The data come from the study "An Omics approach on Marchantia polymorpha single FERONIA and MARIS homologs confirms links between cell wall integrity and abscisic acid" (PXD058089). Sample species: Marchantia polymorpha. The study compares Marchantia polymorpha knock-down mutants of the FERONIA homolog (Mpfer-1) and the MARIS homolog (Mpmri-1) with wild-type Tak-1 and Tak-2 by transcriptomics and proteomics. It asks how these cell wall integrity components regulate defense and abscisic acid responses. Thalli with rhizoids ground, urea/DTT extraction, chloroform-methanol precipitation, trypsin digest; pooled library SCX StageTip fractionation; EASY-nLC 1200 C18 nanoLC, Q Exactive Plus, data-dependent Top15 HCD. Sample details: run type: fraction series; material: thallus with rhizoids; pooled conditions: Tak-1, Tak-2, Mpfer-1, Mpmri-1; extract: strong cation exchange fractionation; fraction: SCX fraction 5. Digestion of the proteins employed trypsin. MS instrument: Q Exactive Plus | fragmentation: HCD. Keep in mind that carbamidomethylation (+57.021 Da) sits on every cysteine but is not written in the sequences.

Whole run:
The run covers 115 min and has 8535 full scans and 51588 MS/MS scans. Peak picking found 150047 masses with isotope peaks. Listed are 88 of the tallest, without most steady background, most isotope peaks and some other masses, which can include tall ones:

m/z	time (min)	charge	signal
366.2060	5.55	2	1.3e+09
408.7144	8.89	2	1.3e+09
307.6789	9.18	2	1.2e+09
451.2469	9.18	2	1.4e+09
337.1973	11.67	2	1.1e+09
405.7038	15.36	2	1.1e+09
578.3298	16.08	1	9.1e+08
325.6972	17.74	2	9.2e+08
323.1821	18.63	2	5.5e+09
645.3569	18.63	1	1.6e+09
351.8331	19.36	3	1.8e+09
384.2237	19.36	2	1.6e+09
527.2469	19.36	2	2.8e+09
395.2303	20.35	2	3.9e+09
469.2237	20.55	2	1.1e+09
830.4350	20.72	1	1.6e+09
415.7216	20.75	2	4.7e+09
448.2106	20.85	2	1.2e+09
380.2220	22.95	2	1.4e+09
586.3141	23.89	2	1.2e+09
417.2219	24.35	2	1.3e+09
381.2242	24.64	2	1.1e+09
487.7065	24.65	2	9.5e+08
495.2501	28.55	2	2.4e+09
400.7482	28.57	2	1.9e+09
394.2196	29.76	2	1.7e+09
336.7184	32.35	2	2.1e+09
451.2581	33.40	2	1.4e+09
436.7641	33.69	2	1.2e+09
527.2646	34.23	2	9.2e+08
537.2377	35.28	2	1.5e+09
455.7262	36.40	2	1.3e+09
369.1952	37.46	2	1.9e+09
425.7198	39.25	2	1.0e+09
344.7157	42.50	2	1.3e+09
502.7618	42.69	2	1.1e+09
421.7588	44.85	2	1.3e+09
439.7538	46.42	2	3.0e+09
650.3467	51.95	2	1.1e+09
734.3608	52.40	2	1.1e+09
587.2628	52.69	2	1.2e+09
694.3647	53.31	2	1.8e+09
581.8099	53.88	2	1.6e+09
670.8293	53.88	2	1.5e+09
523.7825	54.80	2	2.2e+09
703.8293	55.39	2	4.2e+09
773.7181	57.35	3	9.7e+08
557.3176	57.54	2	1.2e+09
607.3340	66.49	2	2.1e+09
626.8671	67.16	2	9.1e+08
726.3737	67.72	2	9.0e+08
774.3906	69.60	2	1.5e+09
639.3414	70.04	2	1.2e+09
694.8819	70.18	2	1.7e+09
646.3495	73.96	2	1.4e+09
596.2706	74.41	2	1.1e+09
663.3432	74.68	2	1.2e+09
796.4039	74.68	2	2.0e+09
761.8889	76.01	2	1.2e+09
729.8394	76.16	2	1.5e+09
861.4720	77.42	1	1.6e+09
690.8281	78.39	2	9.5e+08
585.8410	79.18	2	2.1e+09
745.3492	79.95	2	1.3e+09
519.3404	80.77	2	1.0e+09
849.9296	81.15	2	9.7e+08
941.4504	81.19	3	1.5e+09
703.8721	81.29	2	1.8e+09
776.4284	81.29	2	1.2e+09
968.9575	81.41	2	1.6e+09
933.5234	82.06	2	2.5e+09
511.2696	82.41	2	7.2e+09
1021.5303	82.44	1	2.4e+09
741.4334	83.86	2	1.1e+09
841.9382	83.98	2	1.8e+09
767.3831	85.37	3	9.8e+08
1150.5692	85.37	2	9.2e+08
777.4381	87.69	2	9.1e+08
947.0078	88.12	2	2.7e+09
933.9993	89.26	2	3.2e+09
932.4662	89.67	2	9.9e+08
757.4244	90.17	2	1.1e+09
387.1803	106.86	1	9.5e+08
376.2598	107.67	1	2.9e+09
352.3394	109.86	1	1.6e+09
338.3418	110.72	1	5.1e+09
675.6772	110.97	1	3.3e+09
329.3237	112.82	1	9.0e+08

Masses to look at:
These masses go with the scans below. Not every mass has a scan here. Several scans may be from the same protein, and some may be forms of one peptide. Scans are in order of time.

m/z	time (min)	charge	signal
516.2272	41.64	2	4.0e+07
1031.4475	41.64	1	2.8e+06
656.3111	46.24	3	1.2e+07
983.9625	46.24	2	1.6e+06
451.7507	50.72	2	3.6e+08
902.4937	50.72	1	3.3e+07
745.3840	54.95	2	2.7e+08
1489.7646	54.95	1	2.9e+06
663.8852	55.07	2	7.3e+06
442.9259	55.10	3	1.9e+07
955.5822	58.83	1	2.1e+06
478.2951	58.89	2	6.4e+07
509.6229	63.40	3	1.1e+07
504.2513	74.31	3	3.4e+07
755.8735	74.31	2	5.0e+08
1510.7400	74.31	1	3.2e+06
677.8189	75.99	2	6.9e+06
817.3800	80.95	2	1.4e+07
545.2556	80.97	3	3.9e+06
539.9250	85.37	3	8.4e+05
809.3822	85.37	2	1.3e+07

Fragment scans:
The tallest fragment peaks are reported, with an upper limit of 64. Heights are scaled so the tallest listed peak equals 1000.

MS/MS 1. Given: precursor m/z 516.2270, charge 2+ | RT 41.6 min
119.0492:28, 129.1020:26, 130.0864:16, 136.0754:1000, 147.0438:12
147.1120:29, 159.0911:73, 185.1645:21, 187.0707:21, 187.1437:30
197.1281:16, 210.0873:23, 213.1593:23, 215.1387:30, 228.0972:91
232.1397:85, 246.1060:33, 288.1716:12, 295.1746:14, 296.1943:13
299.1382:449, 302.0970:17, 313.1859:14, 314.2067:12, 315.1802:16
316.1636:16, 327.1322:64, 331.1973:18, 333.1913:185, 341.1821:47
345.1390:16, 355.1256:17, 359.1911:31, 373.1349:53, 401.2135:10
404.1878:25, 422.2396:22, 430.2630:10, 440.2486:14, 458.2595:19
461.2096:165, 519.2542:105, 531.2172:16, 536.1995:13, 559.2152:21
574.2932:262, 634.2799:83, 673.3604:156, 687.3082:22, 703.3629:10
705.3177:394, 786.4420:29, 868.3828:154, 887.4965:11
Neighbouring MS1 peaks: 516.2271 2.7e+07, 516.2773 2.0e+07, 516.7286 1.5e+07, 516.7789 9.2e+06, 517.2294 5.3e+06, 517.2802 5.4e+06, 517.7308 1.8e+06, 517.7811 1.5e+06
Fragment assignments:
mz,ion
147.11,y1 +K
333.19,y2 +W
519.25,y4 +GE
634.28,y5 +D
705.32,y6 +A
868.38,y7 +Y
327.13,b2 +YY
129.10,y1-H2O
130.09,y1-NH3
315.18,y2-H2O
316.16,y2-NH3
687.31,y6-H2O
299.14,a2
187.07,internal AD
302.10,internal DGE
373.13,internal ADGE
136.08,imm Y
159.09,imm W
ID: YYADGEWK 99%
Source protein: NADP-dependent glyceraldehyde-3-phosphate dehydrogenase (AXG93_3128s1080, A0A176WFT8)

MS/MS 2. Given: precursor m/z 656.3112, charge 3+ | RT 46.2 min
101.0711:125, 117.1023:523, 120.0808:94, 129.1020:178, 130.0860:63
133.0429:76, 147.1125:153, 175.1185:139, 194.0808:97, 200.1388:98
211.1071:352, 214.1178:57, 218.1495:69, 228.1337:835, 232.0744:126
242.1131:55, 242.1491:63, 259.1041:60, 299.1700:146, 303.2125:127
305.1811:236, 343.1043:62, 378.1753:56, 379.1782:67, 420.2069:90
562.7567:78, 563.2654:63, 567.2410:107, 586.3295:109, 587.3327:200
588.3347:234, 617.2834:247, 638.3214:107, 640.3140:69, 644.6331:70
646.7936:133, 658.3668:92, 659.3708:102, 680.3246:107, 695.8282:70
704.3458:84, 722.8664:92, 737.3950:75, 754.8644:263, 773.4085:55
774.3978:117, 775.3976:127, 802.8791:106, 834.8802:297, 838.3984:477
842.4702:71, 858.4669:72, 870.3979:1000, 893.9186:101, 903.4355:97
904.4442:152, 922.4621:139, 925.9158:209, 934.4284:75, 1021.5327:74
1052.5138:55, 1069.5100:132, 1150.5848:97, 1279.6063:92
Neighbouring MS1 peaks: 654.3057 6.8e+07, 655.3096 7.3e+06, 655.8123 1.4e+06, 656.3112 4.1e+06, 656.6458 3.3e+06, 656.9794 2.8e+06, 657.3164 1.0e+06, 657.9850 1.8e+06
Fragment assignments:
mz,ion
147.11,y1 +K
218.15,y2 +A
305.18,y3 +S
420.21,y4 +D
567.24,y5 +M(+15.99)
680.32,y6 +I
922.46,y8 +NK
1021.53,y9 +V
1150.58,y10 +E
1279.61,y11 +E
640.31,y11(2+)
704.35,y12(2+) +Q
754.86,y13(2+) +T
834.88,y14(2+) +C
870.40,y15(2+) +A
934.43,y16(2+) +Q
228.13,b2 +VQ
299.17,b3 +A
129.10,y1-H2O
130.09,y1-NH3
858.47,y8-CH4SO
904.44,y8-H2O
695.83,y12-NH3(2+)
722.87,y13-CH4SO(2+)
802.88,y14-CH4SO(2+)
838.40,y15-CH4SO(2+)
925.92,y16-NH3(2+)
211.11,b2-NH3
200.14,a2
214.12,internal VN
232.07,internal AC
101.07,imm Q
133.04,imm C(cam)
ID: VQACTQEEVNKIM(+15.99)DSAK 99%
Source protein: NADP-dependent glyceraldehyde-3-phosphate dehydrogenase (AXG93_3128s1080, A0A176WFT8)

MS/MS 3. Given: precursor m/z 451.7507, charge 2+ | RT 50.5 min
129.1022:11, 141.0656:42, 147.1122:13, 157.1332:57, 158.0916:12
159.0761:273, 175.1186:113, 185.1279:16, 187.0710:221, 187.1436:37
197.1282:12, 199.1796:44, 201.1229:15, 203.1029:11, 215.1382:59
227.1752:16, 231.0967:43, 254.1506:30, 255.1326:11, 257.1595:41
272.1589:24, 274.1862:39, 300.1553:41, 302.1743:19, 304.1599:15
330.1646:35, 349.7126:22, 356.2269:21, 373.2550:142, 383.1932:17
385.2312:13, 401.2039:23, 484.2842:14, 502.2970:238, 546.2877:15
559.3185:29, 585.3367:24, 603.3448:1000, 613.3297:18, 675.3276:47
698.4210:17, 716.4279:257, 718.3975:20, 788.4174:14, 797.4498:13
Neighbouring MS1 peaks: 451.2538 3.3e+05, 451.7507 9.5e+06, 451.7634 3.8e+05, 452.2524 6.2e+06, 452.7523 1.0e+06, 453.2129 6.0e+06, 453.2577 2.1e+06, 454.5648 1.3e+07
Fragment assignments:
mz,ion
175.12,y1 +R
274.19,y2 +V
373.26,y3 +V
502.30,y4 +E
603.34,y5 +T
302.17,y5(2+)
716.43,y6 +I
187.07,b2 +DA
300.16,b3 +I
401.20,b4 +T
158.09,y1-NH3
257.16,y2-NH3
356.23,y3-NH3
484.28,y4-H2O
585.34,y5-H2O
698.42,y6-H2O
349.71,y6-H2O(2+)
385.23,y7-H2O(2+)
383.19,b4-H2O
159.08,a2
272.16,a3
157.13,internal AI-CO
185.13,internal AI
187.14,internal IT-CO
197.13,internal IT-H2O
203.10,internal TE-CO
215.14,internal IT
231.10,internal TE
330.16,internal TEV
ID: DAITEVVR 99%
Source protein: NADP-dependent glyceraldehyde-3-phosphate dehydrogenase (AXG93_3128s1080, A0A176WFT8)

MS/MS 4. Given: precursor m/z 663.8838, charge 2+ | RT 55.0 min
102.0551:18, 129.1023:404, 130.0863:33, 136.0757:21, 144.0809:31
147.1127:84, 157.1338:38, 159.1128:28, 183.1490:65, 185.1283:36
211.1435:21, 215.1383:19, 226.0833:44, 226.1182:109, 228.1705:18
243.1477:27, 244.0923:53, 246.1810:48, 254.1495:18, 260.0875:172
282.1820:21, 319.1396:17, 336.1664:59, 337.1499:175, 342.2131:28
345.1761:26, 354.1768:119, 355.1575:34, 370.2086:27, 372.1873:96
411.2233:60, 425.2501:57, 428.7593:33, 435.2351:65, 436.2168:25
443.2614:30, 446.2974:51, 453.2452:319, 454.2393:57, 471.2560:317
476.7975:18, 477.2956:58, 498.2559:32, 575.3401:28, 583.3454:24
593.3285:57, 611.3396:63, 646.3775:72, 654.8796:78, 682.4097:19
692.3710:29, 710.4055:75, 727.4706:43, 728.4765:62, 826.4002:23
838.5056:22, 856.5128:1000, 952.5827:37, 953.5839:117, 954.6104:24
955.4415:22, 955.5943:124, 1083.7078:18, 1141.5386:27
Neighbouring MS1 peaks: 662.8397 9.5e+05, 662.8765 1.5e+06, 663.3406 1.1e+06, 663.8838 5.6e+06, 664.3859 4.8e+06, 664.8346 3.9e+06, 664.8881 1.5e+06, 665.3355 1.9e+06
Fragment assignments:
mz,ion
147.11,y1 +K
246.18,y2 +V
446.30,y4 +SL
575.34,y5 +E
646.38,y6 +A
856.51,y8 +PI
428.76,y8(2+)
244.09,b2 +EN
372.19,b3 +K
471.26,b4 +V
129.10,y1-H2O
130.09,y1-NH3
228.17,y2-H2O
838.51,y8-H2O
226.08,b2-H2O
354.18,b3-H2O
355.16,b3-NH3
453.25,b4-H2O
102.06,a1
443.26,a4
654.88,parent-H2O(2+)
157.13,internal IA-CO
183.15,internal PI-CO
185.13,internal IA
211.14,internal PI
282.18,internal PIA
342.21,internal NKV
411.22,internal PIAE
498.26,internal PIAES
611.34,internal PIAESL
ID: ENKVPIAESLVK 99%
Source protein: NADP-dependent glyceraldehyde-3-phosphate dehydrogenase (AXG93_3128s1080, A0A176WFT8)

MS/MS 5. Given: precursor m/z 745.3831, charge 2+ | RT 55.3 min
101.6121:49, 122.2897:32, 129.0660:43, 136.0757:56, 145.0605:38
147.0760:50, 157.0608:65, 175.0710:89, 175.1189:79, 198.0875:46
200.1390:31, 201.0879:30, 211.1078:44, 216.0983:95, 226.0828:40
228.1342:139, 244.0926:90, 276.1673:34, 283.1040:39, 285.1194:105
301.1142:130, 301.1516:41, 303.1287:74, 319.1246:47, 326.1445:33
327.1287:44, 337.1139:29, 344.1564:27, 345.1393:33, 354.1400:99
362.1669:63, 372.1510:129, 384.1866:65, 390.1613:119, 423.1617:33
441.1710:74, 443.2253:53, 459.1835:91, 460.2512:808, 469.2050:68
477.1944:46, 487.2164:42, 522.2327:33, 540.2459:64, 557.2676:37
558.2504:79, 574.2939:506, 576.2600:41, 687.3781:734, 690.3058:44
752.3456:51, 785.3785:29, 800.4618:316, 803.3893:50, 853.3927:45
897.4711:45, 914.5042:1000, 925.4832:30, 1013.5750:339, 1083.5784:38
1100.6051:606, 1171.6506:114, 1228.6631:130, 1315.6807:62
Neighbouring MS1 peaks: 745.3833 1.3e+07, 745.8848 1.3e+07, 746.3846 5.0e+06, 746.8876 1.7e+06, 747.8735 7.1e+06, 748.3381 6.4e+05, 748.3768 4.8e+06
Fragment assignments:
mz,ion
175.12,y1 +R
276.17,y2 +T
460.25,y4 +PS
574.29,y5 +N
687.38,y6 +L
800.46,y7 +I
914.50,y8 +N
1013.58,y9 +V
1100.61,y10 +S
1171.65,y11 +A
1228.66,y12 +G
175.07,b2 +SS
319.12,b4 +SG
390.16,b5 +A
477.19,b6 +S
576.26,b7 +V
690.31,b8 +N
803.39,b9 +I
443.23,y4-NH3
557.27,y5-NH3
897.47,y8-NH3
1083.58,y10-NH3
157.06,b2-H2O
244.09,b3-H2O
301.11,b4-H2O
372.15,b5-H2O
459.18,b6-H2O
558.25,b7-H2O
785.38,b9-H2O
147.08,a2
362.17,a5
129.07,internal GA
145.06,internal SG
198.09,internal SGA-H2O
200.14,internal NI-CO
216.10,internal SGA
228.13,internal NI
301.15,internal SVN
303.13,internal SSGA
ID: SSSGASVNILNPSTR 99%
Source protein: NADP-dependent glyceraldehyde-3-phosphate dehydrogenase (AXG93_3128s1080, A0A176WFT8)

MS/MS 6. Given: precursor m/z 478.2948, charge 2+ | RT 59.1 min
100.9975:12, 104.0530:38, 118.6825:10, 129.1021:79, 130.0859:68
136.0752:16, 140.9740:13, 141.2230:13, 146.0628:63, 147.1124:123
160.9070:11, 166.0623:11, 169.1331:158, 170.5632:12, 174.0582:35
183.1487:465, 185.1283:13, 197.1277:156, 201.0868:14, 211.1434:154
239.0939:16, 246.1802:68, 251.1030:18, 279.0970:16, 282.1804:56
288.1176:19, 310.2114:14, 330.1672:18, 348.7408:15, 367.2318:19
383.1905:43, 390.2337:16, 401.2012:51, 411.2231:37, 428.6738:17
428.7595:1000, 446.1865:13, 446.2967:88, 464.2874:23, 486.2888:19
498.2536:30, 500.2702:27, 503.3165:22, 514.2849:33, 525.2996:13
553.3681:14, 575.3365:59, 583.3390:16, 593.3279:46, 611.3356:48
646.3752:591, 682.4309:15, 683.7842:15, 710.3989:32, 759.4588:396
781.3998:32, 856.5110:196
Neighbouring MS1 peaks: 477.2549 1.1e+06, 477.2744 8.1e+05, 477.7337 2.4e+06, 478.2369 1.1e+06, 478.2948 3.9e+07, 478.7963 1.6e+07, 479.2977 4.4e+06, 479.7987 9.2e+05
Compared with scan 4, the neutral mass is about 371.18 Da lighter. Recurring here: that scan's y1, y2, y4, y5, y6, y8 and y8(2+).
Fragment assignments:
mz,ion
147.11,y1 +K
246.18,y2 +V
446.30,y4 +SL
575.34,y5 +E
646.38,y6 +A
759.46,y7 +I
856.51,y8 +P
428.76,y8(2+)
197.13,b2 +VP
310.21,b3 +I
710.40,b7
129.10,y1-H2O
130.09,y1-NH3
169.13,a2
183.15,internal PI-CO
185.13,internal IA
201.09,internal AE
211.14,internal PI
282.18,internal PIA
288.12,internal AES
330.17,internal ESL
401.20,internal IAES
411.22,internal PIAE
498.25,internal PIAES
611.34,internal PIAESL
ID: VPIAESLVK 99%
Source protein: NADP-dependent glyceraldehyde-3-phosphate dehydrogenase (AXG93_3128s1080, A0A176WFT8)

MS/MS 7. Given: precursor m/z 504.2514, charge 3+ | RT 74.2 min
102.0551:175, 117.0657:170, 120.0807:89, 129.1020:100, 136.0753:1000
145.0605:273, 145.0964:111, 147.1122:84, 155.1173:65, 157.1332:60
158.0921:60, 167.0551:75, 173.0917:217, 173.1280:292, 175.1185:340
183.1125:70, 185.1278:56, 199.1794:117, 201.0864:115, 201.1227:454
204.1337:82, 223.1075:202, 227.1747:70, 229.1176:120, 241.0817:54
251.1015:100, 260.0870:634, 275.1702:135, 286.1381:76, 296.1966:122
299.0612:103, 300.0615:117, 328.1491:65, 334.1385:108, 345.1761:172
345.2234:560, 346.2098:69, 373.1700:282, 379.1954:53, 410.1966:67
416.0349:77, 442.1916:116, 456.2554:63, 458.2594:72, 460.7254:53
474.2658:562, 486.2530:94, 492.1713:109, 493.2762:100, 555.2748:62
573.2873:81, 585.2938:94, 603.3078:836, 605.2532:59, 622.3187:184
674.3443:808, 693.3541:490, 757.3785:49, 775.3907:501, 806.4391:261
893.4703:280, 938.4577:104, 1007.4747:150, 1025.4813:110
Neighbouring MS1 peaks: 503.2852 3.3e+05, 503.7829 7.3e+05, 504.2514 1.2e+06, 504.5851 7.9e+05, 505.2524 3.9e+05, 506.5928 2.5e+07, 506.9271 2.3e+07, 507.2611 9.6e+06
Fragment assignments:
mz,ion
175.12,y1 +R
345.22,y3 +GI
474.27,y4 +E
603.31,y5 +E
674.34,y6 +A
775.39,y7 +T
938.46,y8 +Y
1025.48,y9 +S
145.06,b2 +SG
260.09,b3 +D
373.17,b4 +L
486.25,b5 +I
573.29,b6 +S
158.09,y1-NH3
456.26,y4-H2O
585.29,y5-H2O
757.38,y7-H2O
379.20,y7-H2O(2+)
460.73,y8-H2O(2+)
1007.47,y9-H2O
555.27,b6-H2O
117.07,a2
345.18,a4
458.26,a5
145.10,internal TA-CO
173.09,internal TA
173.13,internal IS-CO
183.11,internal IS-H2O
199.18,internal LI-CO
201.09,internal AE
201.12,internal IS
223.11,internal SY-CO
227.17,internal LI
229.12,internal DL
251.10,internal SY
286.14,internal GDL
102.06,imm E
136.08,imm Y
ID: SGDLISYTAEEGIR 99%
Source protein: NADP-dependent glyceraldehyde-3-phosphate dehydrogenase (AXG93_3128s1080, A0A176WFT8)

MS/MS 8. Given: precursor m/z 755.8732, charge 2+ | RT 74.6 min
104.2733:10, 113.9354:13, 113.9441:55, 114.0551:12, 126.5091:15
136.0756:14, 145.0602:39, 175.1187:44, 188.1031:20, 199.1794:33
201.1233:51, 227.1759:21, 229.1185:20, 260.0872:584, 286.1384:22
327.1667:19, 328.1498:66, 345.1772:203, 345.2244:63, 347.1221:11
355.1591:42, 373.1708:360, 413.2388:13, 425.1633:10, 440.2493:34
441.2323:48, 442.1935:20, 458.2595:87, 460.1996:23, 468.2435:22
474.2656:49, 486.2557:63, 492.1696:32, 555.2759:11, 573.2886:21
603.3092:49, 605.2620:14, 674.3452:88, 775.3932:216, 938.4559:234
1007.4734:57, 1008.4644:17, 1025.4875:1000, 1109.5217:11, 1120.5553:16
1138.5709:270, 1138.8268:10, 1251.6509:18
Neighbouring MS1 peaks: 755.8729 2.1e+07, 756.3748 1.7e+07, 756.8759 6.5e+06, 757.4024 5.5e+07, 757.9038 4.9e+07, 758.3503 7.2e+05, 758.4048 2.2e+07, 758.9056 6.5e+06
The same neutral mass as scan 7, in a different charge state and at about the same time. The peaks in common include scan 7's y1, y3, y4, y5, y6, y7, y8 and y9.
Fragment assignments:
mz,ion
175.12,y1 +R
345.22,y3 +GI
474.27,y4 +E
603.31,y5 +E
674.35,y6 +A
775.39,y7 +T
938.46,y8 +Y
1025.49,y9 +S
1138.57,y10 +I
1251.65,y11 +L
145.06,b2 +SG
260.09,b3 +D
373.17,b4 +L
486.26,b5 +I
573.29,b6 +S
1007.47,y9-H2O
1008.46,y9-NH3
1120.56,y10-H2O
355.16,b4-H2O
468.24,b5-H2O
555.28,b6-H2O
345.18,a4
458.26,a5
199.18,internal LI-CO
201.12,internal IS
227.18,internal LI
229.12,internal DL
286.14,internal GDL
136.08,imm Y
ID: SGDLISYTAEEGIR 99%
Source protein: NADP-dependent glyceraldehyde-3-phosphate dehydrogenase (AXG93_3128s1080, A0A176WFT8)

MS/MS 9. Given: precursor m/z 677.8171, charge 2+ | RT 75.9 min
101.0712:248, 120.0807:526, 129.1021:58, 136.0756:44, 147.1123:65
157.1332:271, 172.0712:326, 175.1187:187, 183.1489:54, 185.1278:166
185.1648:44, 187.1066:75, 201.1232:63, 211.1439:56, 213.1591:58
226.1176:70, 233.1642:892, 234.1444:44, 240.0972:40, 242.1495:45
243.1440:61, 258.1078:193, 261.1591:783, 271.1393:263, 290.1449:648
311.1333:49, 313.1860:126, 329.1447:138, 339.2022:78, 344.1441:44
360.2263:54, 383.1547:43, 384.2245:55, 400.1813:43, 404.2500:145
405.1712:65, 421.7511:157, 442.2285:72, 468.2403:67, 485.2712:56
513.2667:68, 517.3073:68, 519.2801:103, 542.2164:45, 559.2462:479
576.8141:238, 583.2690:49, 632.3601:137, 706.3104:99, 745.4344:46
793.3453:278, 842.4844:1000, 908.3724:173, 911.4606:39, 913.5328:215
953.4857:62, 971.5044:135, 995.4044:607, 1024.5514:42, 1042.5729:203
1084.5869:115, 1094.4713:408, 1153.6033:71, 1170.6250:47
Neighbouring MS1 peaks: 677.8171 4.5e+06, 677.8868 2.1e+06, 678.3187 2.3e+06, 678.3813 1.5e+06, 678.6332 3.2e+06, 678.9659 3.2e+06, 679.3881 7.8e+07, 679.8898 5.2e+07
Fragment assignments:
mz,ion
175.12,y1 +R
290.14,y2 +D
405.17,y3 +N(+0.98)
559.25,y5 +PG
706.31,y6 +F
793.35,y7 +S
908.37,y8 +D
995.40,y9 +S
1094.47,y10 +V
261.16,b2 +FL
360.23,b3 +V
542.22,y5-NH3
233.16,a2
185.16,internal LV-CO
187.11,internal VS
213.16,internal LV
120.08,imm F
ID: FLVSDSFPGN(+0.98)DR 99%
Source protein: NADP-dependent glyceraldehyde-3-phosphate dehydrogenase (AXG93_3128s1080, A0A176WFT8)

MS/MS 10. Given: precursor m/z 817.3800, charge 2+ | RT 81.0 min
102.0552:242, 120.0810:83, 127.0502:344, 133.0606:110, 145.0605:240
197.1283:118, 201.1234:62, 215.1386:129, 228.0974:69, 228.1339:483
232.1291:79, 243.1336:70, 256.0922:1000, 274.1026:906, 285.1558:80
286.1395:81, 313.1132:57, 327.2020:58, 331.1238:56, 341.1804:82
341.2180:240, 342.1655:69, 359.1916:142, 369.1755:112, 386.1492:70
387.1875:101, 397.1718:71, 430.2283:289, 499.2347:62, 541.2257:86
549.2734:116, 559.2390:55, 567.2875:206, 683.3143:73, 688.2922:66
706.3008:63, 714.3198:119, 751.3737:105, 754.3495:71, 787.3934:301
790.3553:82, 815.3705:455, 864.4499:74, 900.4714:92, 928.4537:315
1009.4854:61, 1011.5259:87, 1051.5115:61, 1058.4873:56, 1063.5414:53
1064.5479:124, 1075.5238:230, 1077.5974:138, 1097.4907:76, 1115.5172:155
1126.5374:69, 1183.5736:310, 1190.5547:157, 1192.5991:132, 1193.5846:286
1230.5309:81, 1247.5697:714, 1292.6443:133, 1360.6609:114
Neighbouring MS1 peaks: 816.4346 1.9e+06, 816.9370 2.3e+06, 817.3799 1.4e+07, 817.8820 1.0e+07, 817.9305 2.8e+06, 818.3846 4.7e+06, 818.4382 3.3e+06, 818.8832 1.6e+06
Fragment assignments:
mz,ion
133.06,y1 +N
232.13,y2 +V
430.23,y4 +PT
567.29,y5 +H
714.32,y6 +M(+15.99)
815.37,y7 +T
928.45,y8 +L
1075.52,y9 +F
1190.55,y10 +D
1247.57,y11 +G
1360.66,y12 +I
145.06,b2 +GS
274.10,b3 +E
387.19,b4 +I
559.24,b6 +GD
706.30,b7 +F
549.27,y5-H2O
751.37,y7-CH4SO
864.45,y8-CH4SO
1011.53,y9-CH4SO
1058.49,y9-NH3
1183.57,y11-CH4SO
127.05,b2-H2O
256.09,b3-H2O
369.18,b4-H2O
541.23,b6-H2O
688.29,b7-H2O
359.19,a4
197.13,internal LT-H2O
201.12,internal TV
215.14,internal LT
243.13,internal EI
286.14,internal IGD
386.15,internal TM(+15.99)H
499.23,internal LTM(+15.99)H
102.06,imm E
120.08,imm F
ID: GSEIGDFLTM(+15.99)HPTVN 99%
Source protein: NADP-dependent glyceraldehyde-3-phosphate dehydrogenase (AXG93_3128s1080, A0A176WFT8)

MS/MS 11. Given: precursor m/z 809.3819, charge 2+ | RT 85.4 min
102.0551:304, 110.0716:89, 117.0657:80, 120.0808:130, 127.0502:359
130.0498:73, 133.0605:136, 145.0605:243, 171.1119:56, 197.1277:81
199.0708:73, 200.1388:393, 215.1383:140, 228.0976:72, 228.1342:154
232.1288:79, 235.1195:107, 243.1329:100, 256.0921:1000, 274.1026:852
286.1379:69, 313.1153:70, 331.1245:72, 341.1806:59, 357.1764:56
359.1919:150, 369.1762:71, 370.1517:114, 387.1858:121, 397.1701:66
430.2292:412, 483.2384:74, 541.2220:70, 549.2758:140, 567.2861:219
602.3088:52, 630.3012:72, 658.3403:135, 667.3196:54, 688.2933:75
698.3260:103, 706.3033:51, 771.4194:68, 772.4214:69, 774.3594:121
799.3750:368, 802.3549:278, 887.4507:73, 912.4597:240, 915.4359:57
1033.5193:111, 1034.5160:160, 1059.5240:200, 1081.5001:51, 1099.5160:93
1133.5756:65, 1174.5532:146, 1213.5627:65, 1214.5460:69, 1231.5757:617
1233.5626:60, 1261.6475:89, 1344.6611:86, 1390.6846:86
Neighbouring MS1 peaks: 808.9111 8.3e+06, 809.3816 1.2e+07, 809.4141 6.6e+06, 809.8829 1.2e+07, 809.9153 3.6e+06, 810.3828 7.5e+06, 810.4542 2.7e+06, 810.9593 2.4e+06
Relative to scan 10, this peptide measures about 16.00 Da lighter. Recurring here: scan 10's b2, b3, b4, b7, y1, y2, y4 and y5. Shifted by that mass: scan 10's y6 to 698.33, y7 to 799.38, y8 to 912.46, y9 to 1059.52, y10 to 1174.55.
Fragment assignments:
mz,ion
133.06,y1 +N
232.13,y2 +V
430.23,y4 +PT
567.29,y5 +H
698.33,y6 +M
799.38,y7 +T
912.46,y8 +L
1059.52,y9 +F
1174.55,y10 +D
1231.58,y11 +G
1344.66,y12 +I
145.06,b2 +GS
274.10,b3 +E
387.19,b4 +I
706.30,b7 +GDF
549.28,y5-H2O
1213.56,y11-H2O
1214.55,y11-NH3
127.05,b2-H2O
256.09,b3-H2O
369.18,b4-H2O
541.22,b6-H2O
688.29,b7-H2O
117.07,a2
359.19,a4
171.11,internal IG
197.13,internal LT-H2O
215.14,internal LT
235.12,internal HP
243.13,internal EI
286.14,internal IGD
370.15,internal TMH
483.24,internal LTMH
102.06,imm E
110.07,imm H
120.08,imm F
ID: GSEIGDFLTMHPTVN 99%
Source protein: NADP-dependent glyceraldehyde-3-phosphate dehydrogenase (AXG93_3128s1080, A0A176WFT8)

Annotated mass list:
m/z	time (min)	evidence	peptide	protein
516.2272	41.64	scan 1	YYADGEWK	NADP-dependent glyceraldehyde-3-phosphate dehydrogenase (A0A176WFT8)
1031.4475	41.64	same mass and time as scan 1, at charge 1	YYADGEWK	NADP-dependent glyceraldehyde-3-phosphate dehydrogenase (A0A176WFT8)
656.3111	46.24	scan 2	VQACTQEEVNKIM(+15.99)DSAK	NADP-dependent glyceraldehyde-3-phosphate dehydrogenase (A0A176WFT8)
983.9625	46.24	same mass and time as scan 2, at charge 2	VQACTQEEVNKIM(+15.99)DSAK	NADP-dependent glyceraldehyde-3-phosphate dehydrogenase (A0A176WFT8)
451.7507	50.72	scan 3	DAITEVVR	NADP-dependent glyceraldehyde-3-phosphate dehydrogenase (A0A176WFT8)
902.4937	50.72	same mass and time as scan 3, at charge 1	DAITEVVR	NADP-dependent glyceraldehyde-3-phosphate dehydrogenase (A0A176WFT8)
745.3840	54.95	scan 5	SSSGASVNILNPSTR	NADP-dependent glyceraldehyde-3-phosphate dehydrogenase (A0A176WFT8)
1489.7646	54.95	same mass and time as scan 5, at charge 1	SSSGASVNILNPSTR	NADP-dependent glyceraldehyde-3-phosphate dehydrogenase (A0A176WFT8)
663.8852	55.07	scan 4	ENKVPIAESLVK	NADP-dependent glyceraldehyde-3-phosphate dehydrogenase (A0A176WFT8)
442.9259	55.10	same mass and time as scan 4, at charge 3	ENKVPIAESLVK	NADP-dependent glyceraldehyde-3-phosphate dehydrogenase (A0A176WFT8)
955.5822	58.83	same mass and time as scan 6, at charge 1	VPIAESLVK	NADP-dependent glyceraldehyde-3-phosphate dehydrogenase (A0A176WFT8)
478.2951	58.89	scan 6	VPIAESLVK	NADP-dependent glyceraldehyde-3-phosphate dehydrogenase (A0A176WFT8)
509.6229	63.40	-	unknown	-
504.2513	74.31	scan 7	SGDLISYTAEEGIR	NADP-dependent glyceraldehyde-3-phosphate dehydrogenase (A0A176WFT8)
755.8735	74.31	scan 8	SGDLISYTAEEGIR	NADP-dependent glyceraldehyde-3-phosphate dehydrogenase (A0A176WFT8)
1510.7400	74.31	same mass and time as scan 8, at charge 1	SGDLISYTAEEGIR	NADP-dependent glyceraldehyde-3-phosphate dehydrogenase (A0A176WFT8)
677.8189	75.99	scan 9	FLVSDSFPGN(+0.98)DR	NADP-dependent glyceraldehyde-3-phosphate dehydrogenase (A0A176WFT8)
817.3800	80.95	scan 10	GSEIGDFLTM(+15.99)HPTVN	NADP-dependent glyceraldehyde-3-phosphate dehydrogenase (A0A176WFT8)
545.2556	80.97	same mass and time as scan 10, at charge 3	GSEIGDFLTM(+15.99)HPTVN	NADP-dependent glyceraldehyde-3-phosphate dehydrogenase (A0A176WFT8)
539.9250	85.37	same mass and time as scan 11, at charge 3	GSEIGDFLTMHPTVN	NADP-dependent glyceraldehyde-3-phosphate dehydrogenase (A0A176WFT8)
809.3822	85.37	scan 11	GSEIGDFLTMHPTVN	NADP-dependent glyceraldehyde-3-phosphate dehydrogenase (A0A176WFT8)

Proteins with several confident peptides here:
- Scans 1, 2, 3, 4, 5, 6, 7, 8, 9, 10 and 11: 9 peptides of NADP-dependent glyceraldehyde-3-phosphate dehydrogenase (AXG93_3128s1080, A0A176WFT8). These scans cover residues 18-25, 27-41, 47-63, 90-101, 109-130, 137-148 and 225-239 of its 661 residues.